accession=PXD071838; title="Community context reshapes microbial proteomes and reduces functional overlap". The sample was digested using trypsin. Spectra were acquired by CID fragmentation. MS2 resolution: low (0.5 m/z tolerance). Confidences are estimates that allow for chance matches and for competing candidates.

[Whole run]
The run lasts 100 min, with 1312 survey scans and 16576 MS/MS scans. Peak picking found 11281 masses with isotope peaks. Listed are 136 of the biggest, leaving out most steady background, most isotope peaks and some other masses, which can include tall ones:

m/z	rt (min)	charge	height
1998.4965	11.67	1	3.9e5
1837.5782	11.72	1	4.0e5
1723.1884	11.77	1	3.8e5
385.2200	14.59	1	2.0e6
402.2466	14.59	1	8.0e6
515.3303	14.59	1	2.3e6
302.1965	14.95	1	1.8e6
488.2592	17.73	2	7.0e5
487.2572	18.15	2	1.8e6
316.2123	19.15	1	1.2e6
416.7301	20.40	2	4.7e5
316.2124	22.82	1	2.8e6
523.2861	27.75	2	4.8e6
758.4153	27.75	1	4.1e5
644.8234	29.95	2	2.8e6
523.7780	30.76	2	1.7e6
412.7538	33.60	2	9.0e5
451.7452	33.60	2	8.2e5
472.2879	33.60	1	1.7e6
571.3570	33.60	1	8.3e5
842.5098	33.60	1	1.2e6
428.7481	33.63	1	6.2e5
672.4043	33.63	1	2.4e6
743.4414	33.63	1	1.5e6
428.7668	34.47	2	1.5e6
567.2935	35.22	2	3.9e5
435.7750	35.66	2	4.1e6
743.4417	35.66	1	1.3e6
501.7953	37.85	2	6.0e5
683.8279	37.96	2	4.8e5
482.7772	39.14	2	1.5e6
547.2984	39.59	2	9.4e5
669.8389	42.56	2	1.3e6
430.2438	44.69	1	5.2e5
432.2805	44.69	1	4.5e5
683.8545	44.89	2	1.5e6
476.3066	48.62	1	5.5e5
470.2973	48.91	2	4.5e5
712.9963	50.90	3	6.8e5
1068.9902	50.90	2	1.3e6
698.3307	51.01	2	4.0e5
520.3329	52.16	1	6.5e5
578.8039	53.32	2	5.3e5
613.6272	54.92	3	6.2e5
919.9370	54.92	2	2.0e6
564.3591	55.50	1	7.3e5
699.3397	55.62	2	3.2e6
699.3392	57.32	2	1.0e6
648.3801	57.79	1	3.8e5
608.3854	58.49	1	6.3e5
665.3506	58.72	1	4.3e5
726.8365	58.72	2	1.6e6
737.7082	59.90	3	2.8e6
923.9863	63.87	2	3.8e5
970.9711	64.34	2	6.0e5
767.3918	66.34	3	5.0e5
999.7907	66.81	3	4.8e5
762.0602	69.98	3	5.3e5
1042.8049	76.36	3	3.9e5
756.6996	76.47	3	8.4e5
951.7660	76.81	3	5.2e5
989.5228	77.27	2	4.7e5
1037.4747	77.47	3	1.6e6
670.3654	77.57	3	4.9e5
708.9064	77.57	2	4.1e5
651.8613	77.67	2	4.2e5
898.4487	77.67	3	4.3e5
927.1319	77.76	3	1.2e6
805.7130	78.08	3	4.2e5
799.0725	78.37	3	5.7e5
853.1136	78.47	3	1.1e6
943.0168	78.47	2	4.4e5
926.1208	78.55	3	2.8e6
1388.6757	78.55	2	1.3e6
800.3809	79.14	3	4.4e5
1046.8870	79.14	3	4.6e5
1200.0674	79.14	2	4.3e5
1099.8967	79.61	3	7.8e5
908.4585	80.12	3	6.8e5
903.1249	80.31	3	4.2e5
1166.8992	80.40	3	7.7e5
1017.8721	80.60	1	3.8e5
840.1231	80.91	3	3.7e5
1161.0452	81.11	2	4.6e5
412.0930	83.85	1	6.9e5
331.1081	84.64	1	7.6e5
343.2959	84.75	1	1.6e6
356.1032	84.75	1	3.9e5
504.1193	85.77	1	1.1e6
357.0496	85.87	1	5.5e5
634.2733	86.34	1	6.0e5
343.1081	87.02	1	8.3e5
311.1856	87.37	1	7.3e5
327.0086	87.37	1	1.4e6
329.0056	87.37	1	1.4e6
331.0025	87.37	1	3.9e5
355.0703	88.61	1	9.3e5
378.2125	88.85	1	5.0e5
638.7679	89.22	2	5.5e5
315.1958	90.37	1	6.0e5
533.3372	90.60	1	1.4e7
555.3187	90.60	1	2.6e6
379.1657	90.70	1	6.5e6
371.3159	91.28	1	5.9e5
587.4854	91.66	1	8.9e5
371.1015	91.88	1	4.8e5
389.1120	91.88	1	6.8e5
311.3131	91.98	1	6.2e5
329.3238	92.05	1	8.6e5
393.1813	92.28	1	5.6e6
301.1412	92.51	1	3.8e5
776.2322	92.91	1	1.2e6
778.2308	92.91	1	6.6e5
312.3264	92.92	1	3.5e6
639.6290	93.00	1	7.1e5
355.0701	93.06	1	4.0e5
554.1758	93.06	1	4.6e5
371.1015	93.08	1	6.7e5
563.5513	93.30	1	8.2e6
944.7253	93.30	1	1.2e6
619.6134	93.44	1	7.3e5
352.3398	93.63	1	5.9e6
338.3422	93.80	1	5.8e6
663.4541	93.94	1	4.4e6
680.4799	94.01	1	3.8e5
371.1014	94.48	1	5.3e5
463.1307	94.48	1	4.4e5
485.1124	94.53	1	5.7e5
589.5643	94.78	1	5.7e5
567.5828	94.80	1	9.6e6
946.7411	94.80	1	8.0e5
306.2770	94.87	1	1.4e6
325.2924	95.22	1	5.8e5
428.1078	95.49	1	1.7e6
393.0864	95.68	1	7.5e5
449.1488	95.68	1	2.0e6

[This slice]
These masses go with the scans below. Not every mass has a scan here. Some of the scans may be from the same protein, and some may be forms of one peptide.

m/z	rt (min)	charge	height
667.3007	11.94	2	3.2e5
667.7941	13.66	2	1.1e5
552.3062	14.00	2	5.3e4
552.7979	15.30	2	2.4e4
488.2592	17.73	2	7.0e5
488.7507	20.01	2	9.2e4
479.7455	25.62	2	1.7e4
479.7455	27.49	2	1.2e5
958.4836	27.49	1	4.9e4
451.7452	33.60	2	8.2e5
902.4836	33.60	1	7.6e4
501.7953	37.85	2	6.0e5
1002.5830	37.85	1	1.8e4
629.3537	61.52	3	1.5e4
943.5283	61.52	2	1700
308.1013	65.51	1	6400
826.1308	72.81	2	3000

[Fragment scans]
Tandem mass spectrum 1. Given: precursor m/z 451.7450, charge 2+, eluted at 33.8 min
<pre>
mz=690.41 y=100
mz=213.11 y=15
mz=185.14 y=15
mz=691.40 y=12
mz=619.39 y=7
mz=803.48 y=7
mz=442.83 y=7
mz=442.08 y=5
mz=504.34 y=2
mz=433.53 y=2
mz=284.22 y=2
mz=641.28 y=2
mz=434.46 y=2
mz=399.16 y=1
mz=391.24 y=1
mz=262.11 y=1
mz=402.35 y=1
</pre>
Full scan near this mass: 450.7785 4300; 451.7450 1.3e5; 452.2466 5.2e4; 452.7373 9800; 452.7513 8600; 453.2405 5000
Explained peaks: 262.11 -> y2; 391.24 -> y3; 504.34 -> y4; 619.39 -> y5; 690.41 -> y6; 803.48 -> y7; 213.11 -> b2; 284.22 -> b3; 185.14 -> a2; 442.83 -> parent-H2O(2+); 691.40 -> y6 M+1
Proposed sequence: VLADIEDK
Confidence: probable, 95%

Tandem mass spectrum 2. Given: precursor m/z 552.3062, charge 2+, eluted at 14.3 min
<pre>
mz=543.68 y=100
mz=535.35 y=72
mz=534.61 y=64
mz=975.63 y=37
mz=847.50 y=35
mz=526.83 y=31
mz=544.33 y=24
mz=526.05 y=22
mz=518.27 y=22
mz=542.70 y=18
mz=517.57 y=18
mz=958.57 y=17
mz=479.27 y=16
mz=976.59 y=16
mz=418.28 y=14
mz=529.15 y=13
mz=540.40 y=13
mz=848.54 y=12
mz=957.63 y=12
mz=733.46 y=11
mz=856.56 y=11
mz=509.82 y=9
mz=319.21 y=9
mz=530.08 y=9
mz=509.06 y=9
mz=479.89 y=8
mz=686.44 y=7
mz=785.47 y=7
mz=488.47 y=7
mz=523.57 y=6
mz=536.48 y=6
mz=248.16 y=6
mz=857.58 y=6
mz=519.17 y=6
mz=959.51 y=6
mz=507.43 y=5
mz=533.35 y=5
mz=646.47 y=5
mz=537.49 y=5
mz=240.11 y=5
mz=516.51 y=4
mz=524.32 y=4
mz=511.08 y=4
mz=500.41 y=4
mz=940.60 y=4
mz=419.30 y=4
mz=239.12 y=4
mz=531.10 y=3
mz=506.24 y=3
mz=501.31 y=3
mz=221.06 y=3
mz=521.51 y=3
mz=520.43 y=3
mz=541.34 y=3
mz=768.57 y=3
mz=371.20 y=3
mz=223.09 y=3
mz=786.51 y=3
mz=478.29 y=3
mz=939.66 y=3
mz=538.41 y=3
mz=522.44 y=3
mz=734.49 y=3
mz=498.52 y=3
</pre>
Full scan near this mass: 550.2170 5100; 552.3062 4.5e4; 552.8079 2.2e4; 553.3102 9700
Explained peaks: 248.16 -> y2; 319.21 -> y3; 418.28 -> y4; 646.47 -> y6; 733.46 -> y7; 847.50 -> y8; 975.63 -> y9; 371.20 -> b3; 686.44 -> b6; 785.47 -> b7; 856.56 -> b8; 957.63 -> b9; 958.57 -> y9-NH3; 239.12 -> b2-H2O; 240.11 -> b2-NH3; 540.40 -> b5-NH3; 940.60 -> b9-NH3; 479.27 -> b9(2+) or y9-H2O(2+); 543.68 -> parent-H2O(2+); 419.30 -> y4 M+1; 541.34 -> b5-NH3 M+1; 734.49 -> y7 M+1; 786.51 -> b7 M+1; 848.54 -> y8 M+1; 857.58 -> b8 M+1; 959.51 -> y9-NH3 M+1; 976.59 -> y9 M+1
Proposed sequence: KQNSVEVATK
Confidence: secure, 99%

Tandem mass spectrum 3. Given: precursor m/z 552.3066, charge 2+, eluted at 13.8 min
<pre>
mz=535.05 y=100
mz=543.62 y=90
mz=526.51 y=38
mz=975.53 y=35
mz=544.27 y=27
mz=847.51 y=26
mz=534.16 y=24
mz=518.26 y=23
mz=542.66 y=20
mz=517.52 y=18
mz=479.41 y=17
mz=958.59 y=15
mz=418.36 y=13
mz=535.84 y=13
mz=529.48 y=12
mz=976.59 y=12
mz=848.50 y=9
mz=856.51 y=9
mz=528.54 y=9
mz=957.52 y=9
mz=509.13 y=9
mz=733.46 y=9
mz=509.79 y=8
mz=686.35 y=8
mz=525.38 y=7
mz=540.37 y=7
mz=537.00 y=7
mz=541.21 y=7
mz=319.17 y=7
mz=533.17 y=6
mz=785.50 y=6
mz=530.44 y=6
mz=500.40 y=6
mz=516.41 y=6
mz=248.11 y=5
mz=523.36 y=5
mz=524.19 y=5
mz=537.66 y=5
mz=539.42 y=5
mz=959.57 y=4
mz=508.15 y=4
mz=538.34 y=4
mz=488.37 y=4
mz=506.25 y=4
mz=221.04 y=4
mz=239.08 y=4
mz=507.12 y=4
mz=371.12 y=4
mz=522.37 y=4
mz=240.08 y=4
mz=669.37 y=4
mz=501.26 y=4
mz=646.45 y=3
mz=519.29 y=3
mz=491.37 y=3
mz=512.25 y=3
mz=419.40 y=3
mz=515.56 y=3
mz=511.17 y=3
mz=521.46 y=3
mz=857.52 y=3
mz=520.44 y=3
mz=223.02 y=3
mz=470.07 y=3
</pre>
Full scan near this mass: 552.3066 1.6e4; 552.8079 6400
Same precursor as scan 2 and at about the same time. Shared peaks include scan 2's b9, y2, y3, y4, y6, y7, y8 and y9.
Explained peaks: 248.11 -> y2; 319.17 -> y3; 418.36 -> y4; 646.45 -> y6; 733.46 -> y7; 847.51 -> y8; 975.53 -> y9; 686.35 -> b6; 785.50 -> b7; 856.51 -> b8; 957.52 -> b9; 958.59 -> y9-NH3; 539.42 -> b5-H2O; 540.37 -> b5-NH3; 669.37 -> b6-NH3; 479.41 -> b9(2+) or y9-H2O(2+); 543.62 -> parent-H2O(2+); 419.40 -> y4 M+1; 848.50 -> y8 M+1; 857.52 -> b8 M+1; 959.57 -> y9-NH3 M+1; 976.59 -> y9 M+1
Proposed sequence: KQNSVEVATK
Confidence: secure, 99%

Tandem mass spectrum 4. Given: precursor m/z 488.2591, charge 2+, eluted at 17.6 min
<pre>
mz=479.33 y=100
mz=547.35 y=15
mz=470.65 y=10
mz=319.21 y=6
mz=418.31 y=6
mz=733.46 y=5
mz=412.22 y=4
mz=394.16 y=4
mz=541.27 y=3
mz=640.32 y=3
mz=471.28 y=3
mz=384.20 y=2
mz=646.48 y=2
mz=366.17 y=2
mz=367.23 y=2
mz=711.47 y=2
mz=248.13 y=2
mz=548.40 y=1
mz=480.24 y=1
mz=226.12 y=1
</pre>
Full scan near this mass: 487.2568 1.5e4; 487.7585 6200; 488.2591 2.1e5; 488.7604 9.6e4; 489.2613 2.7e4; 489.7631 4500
Relative to scan 2, the neutral mass is about 128.09 Da lighter. Recurring here: that scan's y2, y3, y4, y6 and y7.
Explained peaks: 248.13 -> y2; 319.21 -> y3; 418.31 -> y4; 547.35 -> y5; 646.48 -> y6; 733.46 -> y7; 226.12 -> b2-NH3; 412.22 -> b4-NH3; 541.27 -> b5-NH3; 640.32 -> b6-NH3; 479.33 -> parent-H2O(2+); 548.40 -> y5 M+1
Proposed sequence: QNSVEVATK
Confidence: secure, 99%

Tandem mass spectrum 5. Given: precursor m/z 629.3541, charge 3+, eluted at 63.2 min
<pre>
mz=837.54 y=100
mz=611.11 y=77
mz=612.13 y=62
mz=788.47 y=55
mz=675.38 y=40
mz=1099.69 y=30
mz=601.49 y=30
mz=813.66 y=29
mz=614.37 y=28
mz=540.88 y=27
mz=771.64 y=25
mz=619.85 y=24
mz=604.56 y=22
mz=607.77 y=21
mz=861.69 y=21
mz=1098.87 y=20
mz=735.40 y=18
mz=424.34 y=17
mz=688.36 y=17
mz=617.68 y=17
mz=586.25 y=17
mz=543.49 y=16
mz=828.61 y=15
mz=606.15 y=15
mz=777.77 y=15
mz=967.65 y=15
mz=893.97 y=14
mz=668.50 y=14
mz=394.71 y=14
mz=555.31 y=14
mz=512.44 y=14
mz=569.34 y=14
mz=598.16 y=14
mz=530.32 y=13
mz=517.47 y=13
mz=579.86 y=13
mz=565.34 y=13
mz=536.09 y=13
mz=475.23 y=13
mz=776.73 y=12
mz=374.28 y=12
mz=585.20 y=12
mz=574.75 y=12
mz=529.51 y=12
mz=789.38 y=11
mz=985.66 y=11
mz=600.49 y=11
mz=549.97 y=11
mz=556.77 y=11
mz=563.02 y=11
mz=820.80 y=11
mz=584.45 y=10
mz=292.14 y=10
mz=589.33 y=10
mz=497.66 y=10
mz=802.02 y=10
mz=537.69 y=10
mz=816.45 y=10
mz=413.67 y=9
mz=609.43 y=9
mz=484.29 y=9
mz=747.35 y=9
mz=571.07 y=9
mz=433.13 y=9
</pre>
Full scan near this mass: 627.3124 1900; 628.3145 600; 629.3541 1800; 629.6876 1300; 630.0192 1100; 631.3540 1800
Explained peaks: 374.28 -> y3; 475.23 -> y4; 604.56 -> y5; 675.38 -> y6; 788.47 -> y7; 688.36 -> y12(2+); 802.02 -> y14(2+); 837.54 -> y15(2+); 512.44 -> b5; 985.66 -> b9; 549.97 -> b10(2+); 813.66 -> b15(2+); 789.38 -> y7 M+1
Proposed sequence: VLADIEDKTILAETINK
Confidence: secure, 99%

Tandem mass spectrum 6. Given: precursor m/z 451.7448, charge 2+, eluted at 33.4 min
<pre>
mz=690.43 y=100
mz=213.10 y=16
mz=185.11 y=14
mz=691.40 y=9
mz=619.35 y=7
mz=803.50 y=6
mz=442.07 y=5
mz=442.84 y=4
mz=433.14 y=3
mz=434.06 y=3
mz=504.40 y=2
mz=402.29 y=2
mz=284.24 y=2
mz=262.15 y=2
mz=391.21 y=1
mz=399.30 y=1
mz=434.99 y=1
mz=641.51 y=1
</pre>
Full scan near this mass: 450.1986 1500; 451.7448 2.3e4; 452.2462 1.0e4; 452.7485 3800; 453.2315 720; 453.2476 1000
Same precursor as scan 1 and at about the same time. Shared peaks include that scan's b2, b3, y2, y3, y4, y5, y6 and y7.
Explained peaks: 262.15 -> y2; 391.21 -> y3; 504.40 -> y4; 619.35 -> y5; 690.43 -> y6; 803.50 -> y7; 213.10 -> b2; 284.24 -> b3; 399.30 -> b4; 641.51 -> b6; 185.11 -> a2; 691.40 -> y6 M+1
Proposed sequence: VLADIEDK
Confidence: probable, 95%

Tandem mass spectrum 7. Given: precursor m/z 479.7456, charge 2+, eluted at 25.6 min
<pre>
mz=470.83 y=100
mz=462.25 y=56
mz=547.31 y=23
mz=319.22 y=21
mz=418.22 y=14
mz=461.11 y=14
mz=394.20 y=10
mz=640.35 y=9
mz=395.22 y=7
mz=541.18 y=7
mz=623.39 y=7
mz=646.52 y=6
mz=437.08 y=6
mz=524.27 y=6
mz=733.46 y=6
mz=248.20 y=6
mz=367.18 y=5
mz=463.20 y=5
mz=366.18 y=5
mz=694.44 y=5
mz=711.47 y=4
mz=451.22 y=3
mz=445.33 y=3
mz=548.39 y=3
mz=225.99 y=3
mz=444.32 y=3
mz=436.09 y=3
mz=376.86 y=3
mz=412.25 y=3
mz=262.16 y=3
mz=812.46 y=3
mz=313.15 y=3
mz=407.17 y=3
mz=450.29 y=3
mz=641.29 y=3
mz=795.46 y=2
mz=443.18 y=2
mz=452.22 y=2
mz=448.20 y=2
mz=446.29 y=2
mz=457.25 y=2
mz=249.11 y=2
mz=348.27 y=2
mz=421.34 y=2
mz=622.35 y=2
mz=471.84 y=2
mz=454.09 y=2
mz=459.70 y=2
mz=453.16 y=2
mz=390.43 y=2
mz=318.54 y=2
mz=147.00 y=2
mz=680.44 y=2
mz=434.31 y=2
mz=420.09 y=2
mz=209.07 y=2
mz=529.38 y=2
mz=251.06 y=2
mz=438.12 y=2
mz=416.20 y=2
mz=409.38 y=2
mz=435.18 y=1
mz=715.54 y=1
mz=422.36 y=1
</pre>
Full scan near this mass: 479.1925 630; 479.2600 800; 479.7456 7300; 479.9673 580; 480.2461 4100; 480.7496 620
Against scan 4, the neutral mass is about 17.03 Da lighter. Shared peaks include scan 4's y2, y3, y4, y5, y6 and y7.
Explained peaks: 248.20 -> y2; 319.22 -> y3; 418.22 -> y4; 547.31 -> y5; 646.52 -> y6; 733.46 -> y7; 225.99 -> b2; 313.15 -> b3; 412.25 -> b4; 541.18 -> b5; 640.35 -> b6; 711.47 -> b7; 812.46 -> b8; 394.20 -> b4-H2O; 524.27 -> b5-NH3; 622.35 -> b6-H2O; 623.39 -> b6-NH3; 694.44 -> b7-NH3; 795.46 -> b8-NH3; 470.83 -> parent-H2O(2+); 548.39 -> y5 M+1; 641.29 -> b6 M+1
Proposed sequence: (pyro)-QNSVEVATK
Confidence: secure, 99%

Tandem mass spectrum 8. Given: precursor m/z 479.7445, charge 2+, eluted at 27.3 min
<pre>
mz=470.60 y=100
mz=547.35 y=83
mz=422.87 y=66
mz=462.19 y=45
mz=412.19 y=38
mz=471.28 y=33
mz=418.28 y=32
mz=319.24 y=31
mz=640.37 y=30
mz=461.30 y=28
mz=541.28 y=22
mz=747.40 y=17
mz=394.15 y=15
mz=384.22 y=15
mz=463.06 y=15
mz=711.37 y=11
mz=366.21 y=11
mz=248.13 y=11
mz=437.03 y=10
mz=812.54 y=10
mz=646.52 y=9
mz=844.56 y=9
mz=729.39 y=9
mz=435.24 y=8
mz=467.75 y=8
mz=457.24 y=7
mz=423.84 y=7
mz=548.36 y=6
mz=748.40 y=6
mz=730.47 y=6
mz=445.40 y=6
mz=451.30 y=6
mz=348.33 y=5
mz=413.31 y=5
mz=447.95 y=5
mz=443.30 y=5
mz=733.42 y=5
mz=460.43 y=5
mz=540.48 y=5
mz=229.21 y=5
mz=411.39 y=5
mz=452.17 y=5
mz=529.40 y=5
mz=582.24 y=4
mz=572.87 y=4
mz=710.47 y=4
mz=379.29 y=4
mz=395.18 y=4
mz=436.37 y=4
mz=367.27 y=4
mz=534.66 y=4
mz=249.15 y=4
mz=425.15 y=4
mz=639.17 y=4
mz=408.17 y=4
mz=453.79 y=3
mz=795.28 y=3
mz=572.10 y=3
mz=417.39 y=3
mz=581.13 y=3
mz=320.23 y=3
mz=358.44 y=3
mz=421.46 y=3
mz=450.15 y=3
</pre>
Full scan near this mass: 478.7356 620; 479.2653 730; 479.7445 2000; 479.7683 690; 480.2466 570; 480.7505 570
Same precursor as scan 7, but 2 min later. Shared peaks include scan 7's b7, b8, y2, y3, y4, y5, y6 and y7.
Explained peaks: 248.13 -> y2; 319.24 -> y3; 418.28 -> y4; 547.35 -> y5; 646.52 -> y6; 733.42 -> y7; 412.19 -> b4; 541.28 -> b5; 640.37 -> b6; 711.37 -> b7; 812.54 -> b8; 529.40 -> y5-H2O; 394.15 -> b4-H2O; 384.22 -> a4; 470.60 -> parent-H2O(2+); 413.31 -> b4 M+1; 548.36 -> y5 M+1
Proposed sequence: (pyro)-QNSVEVATK
Confidence: secure, 99%

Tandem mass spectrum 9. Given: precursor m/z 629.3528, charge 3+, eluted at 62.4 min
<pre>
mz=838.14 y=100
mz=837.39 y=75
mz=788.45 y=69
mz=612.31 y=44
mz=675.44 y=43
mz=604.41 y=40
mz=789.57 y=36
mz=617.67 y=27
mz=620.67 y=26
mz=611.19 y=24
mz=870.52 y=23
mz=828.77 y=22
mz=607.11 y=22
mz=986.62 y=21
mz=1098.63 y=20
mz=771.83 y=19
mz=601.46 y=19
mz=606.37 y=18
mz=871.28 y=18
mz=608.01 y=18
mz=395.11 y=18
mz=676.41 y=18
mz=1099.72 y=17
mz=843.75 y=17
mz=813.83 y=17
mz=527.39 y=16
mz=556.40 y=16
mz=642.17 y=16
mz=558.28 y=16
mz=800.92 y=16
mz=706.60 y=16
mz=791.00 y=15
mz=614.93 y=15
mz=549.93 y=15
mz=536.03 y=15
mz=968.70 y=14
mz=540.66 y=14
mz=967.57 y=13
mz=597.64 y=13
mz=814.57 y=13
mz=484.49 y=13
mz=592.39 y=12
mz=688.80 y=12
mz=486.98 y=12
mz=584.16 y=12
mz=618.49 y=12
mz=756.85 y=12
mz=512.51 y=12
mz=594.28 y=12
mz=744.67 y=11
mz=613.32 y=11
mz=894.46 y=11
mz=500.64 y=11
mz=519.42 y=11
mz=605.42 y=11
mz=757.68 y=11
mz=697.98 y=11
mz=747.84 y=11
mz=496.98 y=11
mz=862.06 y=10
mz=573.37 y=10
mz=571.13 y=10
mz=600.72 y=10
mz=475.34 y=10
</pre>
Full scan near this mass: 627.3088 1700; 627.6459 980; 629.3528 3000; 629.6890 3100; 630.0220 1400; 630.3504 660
Same precursor as scan 5. Recurring here: that scan's b10(2+), b15(2+), y4, y5, y6, y7 and y15(2+).
Explained peaks: 475.34 -> y4; 604.41 -> y5; 675.44 -> y6; 788.45 -> y7; 744.67 -> y13(2+); 837.39 -> y15(2+); 1098.63 -> b10; 549.93 -> b10(2+); 606.37 -> b11(2+); 642.17 -> b12(2+); 706.60 -> b13(2+); 756.85 -> b14(2+); 813.83 -> b15(2+); 870.52 -> b16(2+); 605.42 -> y5 M+1; 676.41 -> y6 M+1; 789.57 -> y7 M+1; 1099.72 -> b10 M+1
Proposed sequence: VLADIEDKTILAETINK
Confidence: secure, 99%

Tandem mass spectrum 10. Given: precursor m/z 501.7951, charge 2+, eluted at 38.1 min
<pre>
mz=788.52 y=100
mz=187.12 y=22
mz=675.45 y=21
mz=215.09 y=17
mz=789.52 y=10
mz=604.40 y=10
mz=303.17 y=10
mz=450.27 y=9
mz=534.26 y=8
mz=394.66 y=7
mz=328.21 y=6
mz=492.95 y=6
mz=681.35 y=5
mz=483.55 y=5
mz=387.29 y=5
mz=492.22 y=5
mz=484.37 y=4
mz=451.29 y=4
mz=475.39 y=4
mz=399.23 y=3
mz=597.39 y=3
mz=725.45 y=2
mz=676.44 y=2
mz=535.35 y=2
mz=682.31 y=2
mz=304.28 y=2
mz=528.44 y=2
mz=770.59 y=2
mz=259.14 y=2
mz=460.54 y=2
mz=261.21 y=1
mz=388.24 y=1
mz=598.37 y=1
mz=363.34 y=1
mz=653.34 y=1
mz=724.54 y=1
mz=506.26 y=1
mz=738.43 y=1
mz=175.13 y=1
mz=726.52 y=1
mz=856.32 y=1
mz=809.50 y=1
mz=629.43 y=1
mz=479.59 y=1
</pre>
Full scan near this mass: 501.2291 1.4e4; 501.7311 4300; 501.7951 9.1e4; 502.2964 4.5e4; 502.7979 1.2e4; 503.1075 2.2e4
Relative to scan 9, this peptide measures about 883.46 Da lighter. Shared peaks include that scan's y4, y5, y6 and y7. Shifted by that mass: that scan's b10 to 215.09 (b2 here).
Explained peaks: 261.21 -> y2; 475.39 -> y4; 604.40 -> y5; 675.45 -> y6; 788.52 -> y7; 215.09 -> b2; 328.21 -> b3; 399.23 -> b4; 629.43 -> b6; 725.45 -> b7-NH3; 187.12 -> a2; 492.95 -> parent-H2O(2+); 676.44 -> y6 M+1; 726.52 -> b7-NH3 M+1; 789.52 -> y7 M+1
Proposed sequence: TILAETINK
Confidence: secure, 99%

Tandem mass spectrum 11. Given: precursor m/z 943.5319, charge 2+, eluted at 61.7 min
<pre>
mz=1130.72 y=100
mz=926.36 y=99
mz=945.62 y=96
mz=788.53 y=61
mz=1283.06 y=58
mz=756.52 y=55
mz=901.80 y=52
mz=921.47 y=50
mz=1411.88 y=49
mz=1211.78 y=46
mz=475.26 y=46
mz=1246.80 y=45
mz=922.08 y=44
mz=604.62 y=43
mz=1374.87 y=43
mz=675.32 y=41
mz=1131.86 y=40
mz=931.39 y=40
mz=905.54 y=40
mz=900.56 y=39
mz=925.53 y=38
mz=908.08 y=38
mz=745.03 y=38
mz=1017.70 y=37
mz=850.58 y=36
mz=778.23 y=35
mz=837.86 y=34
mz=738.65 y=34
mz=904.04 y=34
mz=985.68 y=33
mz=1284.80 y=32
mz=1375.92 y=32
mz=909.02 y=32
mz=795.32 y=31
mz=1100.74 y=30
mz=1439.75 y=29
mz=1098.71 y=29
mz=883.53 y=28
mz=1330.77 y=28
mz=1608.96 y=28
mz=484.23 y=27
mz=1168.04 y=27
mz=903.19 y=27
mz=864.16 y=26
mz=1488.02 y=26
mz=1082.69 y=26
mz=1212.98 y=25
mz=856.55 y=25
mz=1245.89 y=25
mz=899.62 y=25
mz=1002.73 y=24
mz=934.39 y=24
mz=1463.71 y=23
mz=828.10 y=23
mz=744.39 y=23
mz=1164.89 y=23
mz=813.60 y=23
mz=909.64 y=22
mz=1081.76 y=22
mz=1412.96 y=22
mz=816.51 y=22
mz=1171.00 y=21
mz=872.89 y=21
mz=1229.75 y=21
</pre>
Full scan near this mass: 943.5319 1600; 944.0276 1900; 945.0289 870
The same neutral mass as scan 5, at another charge. Recurring here: that scan's b9, b15(2+), y4, y5, y6, y7 and y15(2+).
Explained peaks: 475.26 -> y4; 604.62 -> y5; 675.32 -> y6; 788.53 -> y7; 901.80 -> y8; 1002.73 -> y9; 1130.72 -> y10; 1245.89 -> y11; 1374.87 -> y12; 1488.02 -> y13; 744.39 -> y13(2+); 837.86 -> y15(2+); 756.52 -> b7; 985.68 -> b9; 1098.71 -> b10; 1211.78 -> b11; 1411.88 -> b13; 813.60 -> b15(2+); 1081.76 -> b10-NH3; 1608.96 -> b15-NH3; 856.55 -> a8; 934.39 -> parent-H2O(2+); 1131.86 -> y10 M+1; 1212.98 -> b11 M+1; 1375.92 -> y12 M+1; 1412.96 -> b13 M+1
Proposed sequence: VLADIEDKTILAETINK
Confidence: probable, 90%

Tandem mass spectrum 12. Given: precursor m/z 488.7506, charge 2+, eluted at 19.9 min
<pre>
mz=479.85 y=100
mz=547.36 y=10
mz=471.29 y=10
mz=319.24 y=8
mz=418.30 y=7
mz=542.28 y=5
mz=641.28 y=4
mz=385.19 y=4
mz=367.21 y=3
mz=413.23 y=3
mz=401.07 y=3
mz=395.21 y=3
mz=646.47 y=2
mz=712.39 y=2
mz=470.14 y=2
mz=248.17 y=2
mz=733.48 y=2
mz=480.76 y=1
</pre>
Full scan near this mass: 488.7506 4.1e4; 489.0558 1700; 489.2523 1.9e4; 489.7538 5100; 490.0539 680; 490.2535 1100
Against scan 4, the neutral mass is about 0.98 Da heavier. Recurring here: that scan's y2, y3, y4, y5, y6 and y7.
Explained peaks: 248.17 -> y2; 319.24 -> y3; 418.30 -> y4; 547.36 -> y5; 646.47 -> y6; 733.48 -> y7; 367.21 -> y7(2+); 413.23 -> b4-NH3; 542.28 -> b5-NH3; 641.28 -> b6-NH3; 712.39 -> b7-NH3; 479.85 -> parent-H2O(2+)
Proposed sequence: QN(deam)SVEVATK
Confidence: probable, 95%

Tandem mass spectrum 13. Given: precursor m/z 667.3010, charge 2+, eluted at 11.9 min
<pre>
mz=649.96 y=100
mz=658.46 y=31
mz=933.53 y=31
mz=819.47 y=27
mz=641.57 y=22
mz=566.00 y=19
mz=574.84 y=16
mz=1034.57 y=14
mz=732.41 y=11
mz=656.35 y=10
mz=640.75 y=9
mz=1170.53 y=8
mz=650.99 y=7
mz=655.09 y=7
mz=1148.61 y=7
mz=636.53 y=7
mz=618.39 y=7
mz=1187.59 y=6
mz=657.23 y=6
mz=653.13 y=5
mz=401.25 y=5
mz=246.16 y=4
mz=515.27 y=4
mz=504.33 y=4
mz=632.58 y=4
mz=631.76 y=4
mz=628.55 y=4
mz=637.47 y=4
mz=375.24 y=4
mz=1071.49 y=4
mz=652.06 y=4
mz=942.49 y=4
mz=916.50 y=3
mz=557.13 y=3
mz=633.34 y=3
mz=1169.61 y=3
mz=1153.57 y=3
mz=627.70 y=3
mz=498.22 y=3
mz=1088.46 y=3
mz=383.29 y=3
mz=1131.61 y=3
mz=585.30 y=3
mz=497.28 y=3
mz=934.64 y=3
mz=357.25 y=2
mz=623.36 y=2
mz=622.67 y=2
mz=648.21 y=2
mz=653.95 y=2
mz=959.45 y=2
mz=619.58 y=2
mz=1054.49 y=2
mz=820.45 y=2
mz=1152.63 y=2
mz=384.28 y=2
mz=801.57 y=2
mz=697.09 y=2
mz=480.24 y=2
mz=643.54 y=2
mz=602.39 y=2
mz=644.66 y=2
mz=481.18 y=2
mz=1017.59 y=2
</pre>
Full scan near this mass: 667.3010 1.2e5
Explained peaks: 246.16 -> y2; 375.24 -> y3; 504.33 -> y4; 618.39 -> y5; 732.41 -> y6; 819.47 -> y7; 933.53 -> y8; 1034.57 -> y9; 1148.61 -> y10; 574.84 -> y10(2+); 401.25 -> b4; 515.27 -> b5; 602.39 -> b6; 959.45 -> b9; 1088.46 -> b10; 1187.59 -> b11; 357.25 -> y3-H2O; 916.50 -> y8-NH3; 1131.61 -> y10-NH3; 566.00 -> y10-H2O(2+); 383.29 -> b4-H2O; 497.28 -> b5-H2O; 498.22 -> b5-NH3; 585.30 -> b6-NH3; 942.49 -> b9-NH3; 1071.49 -> b10-NH3; 1169.61 -> b11-H2O; 1170.53 -> b11-NH3; 658.46 -> parent-H2O(2+); 619.58 -> y5 M+1; 820.45 -> y7 M+1; 934.64 -> y8 M+1
Proposed sequence: ANNTNSNNEEVK
Confidence: secure, 99%

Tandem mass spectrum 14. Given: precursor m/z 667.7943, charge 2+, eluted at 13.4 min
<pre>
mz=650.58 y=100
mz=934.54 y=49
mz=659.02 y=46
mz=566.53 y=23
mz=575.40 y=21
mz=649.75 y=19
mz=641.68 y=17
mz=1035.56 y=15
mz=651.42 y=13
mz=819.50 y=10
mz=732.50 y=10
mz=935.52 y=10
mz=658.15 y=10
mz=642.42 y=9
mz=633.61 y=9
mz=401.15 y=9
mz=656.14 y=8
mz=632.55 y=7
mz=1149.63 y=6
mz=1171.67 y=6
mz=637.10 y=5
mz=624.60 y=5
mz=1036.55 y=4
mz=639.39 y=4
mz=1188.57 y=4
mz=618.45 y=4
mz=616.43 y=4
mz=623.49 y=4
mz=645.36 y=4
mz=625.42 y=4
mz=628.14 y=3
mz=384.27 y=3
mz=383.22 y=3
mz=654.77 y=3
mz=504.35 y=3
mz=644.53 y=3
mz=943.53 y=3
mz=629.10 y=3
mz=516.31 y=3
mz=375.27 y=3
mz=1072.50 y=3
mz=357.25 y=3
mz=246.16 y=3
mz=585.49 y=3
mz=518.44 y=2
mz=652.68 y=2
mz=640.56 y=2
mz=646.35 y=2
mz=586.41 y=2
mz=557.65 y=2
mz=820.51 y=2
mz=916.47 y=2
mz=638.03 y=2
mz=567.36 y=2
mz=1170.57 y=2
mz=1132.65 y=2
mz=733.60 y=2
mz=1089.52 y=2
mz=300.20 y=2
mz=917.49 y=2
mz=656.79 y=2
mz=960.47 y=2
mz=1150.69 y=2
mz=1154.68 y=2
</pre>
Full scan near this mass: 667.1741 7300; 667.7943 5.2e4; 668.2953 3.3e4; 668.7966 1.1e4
Against scan 13, this peptide measures about 0.99 Da heavier. Recurring here: scan 13's b4, y2, y3, y4, y5, y6 and y7.
Explained peaks: 246.16 -> y2; 375.27 -> y3; 504.35 -> y4; 618.45 -> y5; 732.50 -> y6; 819.50 -> y7; 934.54 -> y8; 1035.56 -> y9; 518.44 -> y9(2+); 1149.63 -> y10; 575.40 -> y10(2+); 632.55 -> y11(2+); 300.20 -> b3; 401.15 -> b4; 516.31 -> b5; 960.47 -> b9; 1089.52 -> b10; 1188.57 -> b11; 357.25 -> y3-H2O; 916.47 -> y8-H2O; 1132.65 -> y10-NH3; 566.53 -> y10-H2O(2+); 383.22 -> b4-H2O; 384.27 -> b4-NH3; 943.53 -> b9-NH3; 1072.50 -> b10-NH3; 1170.57 -> b11-H2O; 659.02 -> parent-H2O(2+); 733.60 -> y6 M+1; 820.51 -> y7 M+1; 935.52 -> y8 M+1; 1036.55 -> y9 M+1; 1150.69 -> y10 M+1
Proposed sequence: ANNTN(deam)SNNEEVK
Confidence: secure, 98%

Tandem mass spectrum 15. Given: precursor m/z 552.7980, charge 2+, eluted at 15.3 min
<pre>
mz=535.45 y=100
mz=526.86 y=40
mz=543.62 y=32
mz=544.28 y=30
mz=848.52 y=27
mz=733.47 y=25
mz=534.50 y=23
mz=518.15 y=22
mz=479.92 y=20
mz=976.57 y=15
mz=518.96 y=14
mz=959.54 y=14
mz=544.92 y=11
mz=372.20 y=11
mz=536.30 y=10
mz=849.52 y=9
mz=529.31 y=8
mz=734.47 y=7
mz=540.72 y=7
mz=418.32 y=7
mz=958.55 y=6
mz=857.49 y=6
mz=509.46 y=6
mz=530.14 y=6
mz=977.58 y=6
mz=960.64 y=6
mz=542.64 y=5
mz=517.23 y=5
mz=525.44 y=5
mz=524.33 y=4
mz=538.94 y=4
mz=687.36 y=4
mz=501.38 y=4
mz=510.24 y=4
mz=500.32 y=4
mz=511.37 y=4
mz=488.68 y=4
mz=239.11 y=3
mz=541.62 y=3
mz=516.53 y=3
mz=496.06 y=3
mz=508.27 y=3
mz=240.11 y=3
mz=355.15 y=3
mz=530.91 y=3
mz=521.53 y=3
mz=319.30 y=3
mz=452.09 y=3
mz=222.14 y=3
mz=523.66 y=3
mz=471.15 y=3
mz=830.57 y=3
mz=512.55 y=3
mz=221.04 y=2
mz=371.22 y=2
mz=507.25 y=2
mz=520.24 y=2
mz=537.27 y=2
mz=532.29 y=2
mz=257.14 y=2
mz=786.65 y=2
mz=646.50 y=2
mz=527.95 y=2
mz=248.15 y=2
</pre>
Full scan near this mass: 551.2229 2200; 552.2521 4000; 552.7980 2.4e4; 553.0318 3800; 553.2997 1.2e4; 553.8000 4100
Relative to scan 3, this peptide measures about 0.98 Da heavier. The peaks in common include scan 3's y2, y3, y4, y6 and y7.
Explained peaks: 248.15 -> y2; 319.30 -> y3; 418.32 -> y4; 646.50 -> y6; 733.47 -> y7; 848.52 -> y8; 976.57 -> y9; 257.14 -> b2; 372.20 -> b3; 687.36 -> b6; 857.49 -> b8; 529.31 -> y5-H2O; 830.57 -> y8-H2O; 959.54 -> y9-NH3; 239.11 -> b2-H2O; 355.15 -> b3-NH3; 479.92 -> b9(2+) or y9-H2O(2+); 543.62 -> parent-H2O(2+); 734.47 -> y7 M+1; 849.52 -> y8 M+1; 960.64 -> y9-NH3 M+1; 977.58 -> y9 M+1
Proposed sequence: KQN(deam)SVEVATK
Confidence: secure, 99%

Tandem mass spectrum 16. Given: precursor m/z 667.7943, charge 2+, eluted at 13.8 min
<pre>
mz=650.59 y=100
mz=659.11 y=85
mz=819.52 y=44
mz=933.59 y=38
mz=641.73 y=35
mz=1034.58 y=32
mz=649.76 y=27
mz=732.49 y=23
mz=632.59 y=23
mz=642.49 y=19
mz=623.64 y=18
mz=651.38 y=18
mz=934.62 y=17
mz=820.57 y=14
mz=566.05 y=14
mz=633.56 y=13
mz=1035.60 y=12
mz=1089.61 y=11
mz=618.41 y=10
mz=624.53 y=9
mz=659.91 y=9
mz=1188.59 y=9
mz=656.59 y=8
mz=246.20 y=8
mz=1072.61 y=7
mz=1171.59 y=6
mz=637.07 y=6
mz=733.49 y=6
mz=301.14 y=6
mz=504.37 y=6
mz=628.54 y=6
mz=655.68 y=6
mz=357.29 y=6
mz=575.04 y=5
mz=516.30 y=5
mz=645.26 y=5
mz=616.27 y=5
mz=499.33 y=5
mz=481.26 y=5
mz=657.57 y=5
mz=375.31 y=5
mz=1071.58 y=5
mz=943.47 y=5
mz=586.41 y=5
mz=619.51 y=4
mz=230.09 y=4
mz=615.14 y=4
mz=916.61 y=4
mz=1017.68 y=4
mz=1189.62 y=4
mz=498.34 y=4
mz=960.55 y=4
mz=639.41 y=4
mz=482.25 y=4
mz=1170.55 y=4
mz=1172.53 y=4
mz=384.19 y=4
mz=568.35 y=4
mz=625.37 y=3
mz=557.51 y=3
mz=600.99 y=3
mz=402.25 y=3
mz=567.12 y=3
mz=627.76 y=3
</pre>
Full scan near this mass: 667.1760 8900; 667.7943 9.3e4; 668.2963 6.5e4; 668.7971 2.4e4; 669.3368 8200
Same precursor as scan 14 and at about the same time. A modification may sit on another residue here, which would move the fragments between the two sites. Recurring here: scan 14's y2, y3, y4, y5, y6, y7, y10(2+) and y11(2+).
Explained peaks: 246.20 -> y2; 375.31 -> y3; 504.37 -> y4; 618.41 -> y5; 732.49 -> y6; 819.52 -> y7; 933.59 -> y8; 1034.58 -> y9; 575.04 -> y10(2+); 632.59 -> y11(2+); 301.14 -> b3; 402.25 -> b4; 516.30 -> b5; 960.55 -> b9; 1089.61 -> b10; 1188.59 -> b11; 357.29 -> y3-H2O; 566.05 -> y10-H2O(2+); 623.64 -> y11-H2O(2+); 384.19 -> b4-H2O; 498.34 -> b5-H2O; 499.33 -> b5-NH3; 586.41 -> b6-NH3; 943.47 -> b9-NH3; 1071.58 -> b10-H2O; 1170.55 -> b11-H2O; 1171.59 -> b11-NH3; 659.11 -> parent-H2O(2+); 619.51 -> y5 M+1; 733.49 -> y6 M+1; 820.57 -> y7 M+1; 934.62 -> y8 M+1; 1035.60 -> y9 M+1; 1172.53 -> b11-NH3 M+1; 1189.62 -> b11 M+1
Proposed sequence: AN(deam)NTNSNNEEVK
Confidence: favoured, 70%
Close rivals: ANN(deam)TNSNNEEVK - outside chance, 25%

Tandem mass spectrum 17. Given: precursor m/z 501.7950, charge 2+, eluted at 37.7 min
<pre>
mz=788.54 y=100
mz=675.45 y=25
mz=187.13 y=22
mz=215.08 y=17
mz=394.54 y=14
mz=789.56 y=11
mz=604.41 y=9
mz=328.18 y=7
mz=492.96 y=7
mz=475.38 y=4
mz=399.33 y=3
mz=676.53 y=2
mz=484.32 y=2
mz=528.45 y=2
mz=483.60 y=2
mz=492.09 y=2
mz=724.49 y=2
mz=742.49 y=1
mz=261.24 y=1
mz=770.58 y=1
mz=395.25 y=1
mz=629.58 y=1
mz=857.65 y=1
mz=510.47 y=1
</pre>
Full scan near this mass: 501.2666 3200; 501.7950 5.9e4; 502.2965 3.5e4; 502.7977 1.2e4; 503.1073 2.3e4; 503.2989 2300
The same precursor as scan 10 and at about the same time. Shared peaks include scan 10's b2, b3, b4, y2, y4, y5, y6 and y7.
Explained peaks: 261.24 -> y2; 475.38 -> y4; 604.41 -> y5; 675.45 -> y6; 788.54 -> y7; 215.08 -> b2; 328.18 -> b3; 399.33 -> b4; 742.49 -> b7; 724.49 -> b7-H2O; 187.13 -> a2; 492.96 -> parent-H2O(2+); 676.53 -> y6 M+1; 789.56 -> y7 M+1
Proposed sequence: TILAETINK
Confidence: secure, 99%

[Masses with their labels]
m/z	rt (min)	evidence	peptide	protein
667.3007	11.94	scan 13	ANNTNSNNEEVK	LPXTG-motif cell wall anchor domain-containing protein (A0A1M6FNZ2)
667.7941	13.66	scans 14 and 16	ANNTN(deam)SNNEEVK	LPXTG-motif cell wall anchor domain-containing protein (A0A1M6FNZ2)
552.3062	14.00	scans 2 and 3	KQNSVEVATK	LPXTG-motif cell wall anchor domain-containing protein (A0A1M6FNZ2)
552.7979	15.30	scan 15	KQN(deam)SVEVATK	LPXTG-motif cell wall anchor domain-containing protein (A0A1M6FNZ2)
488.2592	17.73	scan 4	QNSVEVATK	LPXTG-motif cell wall anchor domain-containing protein (A0A1M6FNZ2)
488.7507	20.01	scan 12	QN(deam)SVEVATK	LPXTG-motif cell wall anchor domain-containing protein (A0A1M6FNZ2)
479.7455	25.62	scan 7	(pyro)-QNSVEVATK	LPXTG-motif cell wall anchor domain-containing protein (A0A1M6FNZ2)
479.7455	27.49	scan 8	(pyro)-QNSVEVATK	LPXTG-motif cell wall anchor domain-containing protein (A0A1M6FNZ2)
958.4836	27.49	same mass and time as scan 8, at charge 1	(pyro)-QNSVEVATK	LPXTG-motif cell wall anchor domain-containing protein (A0A1M6FNZ2)
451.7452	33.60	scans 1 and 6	VLADIEDK	LPXTG-motif cell wall anchor domain-containing protein (A0A1M6FNZ2)
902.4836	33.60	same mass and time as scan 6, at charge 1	VLADIEDK	LPXTG-motif cell wall anchor domain-containing protein (A0A1M6FNZ2)
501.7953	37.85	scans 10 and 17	TILAETINK	LPXTG-motif cell wall anchor domain-containing protein (A0A1M6FNZ2)
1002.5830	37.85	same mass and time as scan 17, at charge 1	TILAETINK	LPXTG-motif cell wall anchor domain-containing protein (A0A1M6FNZ2)
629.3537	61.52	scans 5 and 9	VLADIEDKTILAETINK	LPXTG-motif cell wall anchor domain-containing protein (A0A1M6FNZ2)
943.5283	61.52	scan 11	VLADIEDKTILAETINK	LPXTG-motif cell wall anchor domain-containing protein (A0A1M6FNZ2)
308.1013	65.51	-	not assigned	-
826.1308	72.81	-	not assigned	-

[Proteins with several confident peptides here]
- Scans 1, 2, 3, 4, 5, 6, 7, 8, 9, 10, 11, 12, 13, 14, 15, 16 and 17: 6 peptides of LPXTG-motif cell wall anchor domain-containing protein (SAMN02745229_03947, A0A1M6FNZ2, Butyrivibrio fibrisolvens). These scans cover residues 57-66, 73-89 and 97-108 of its 246 residues.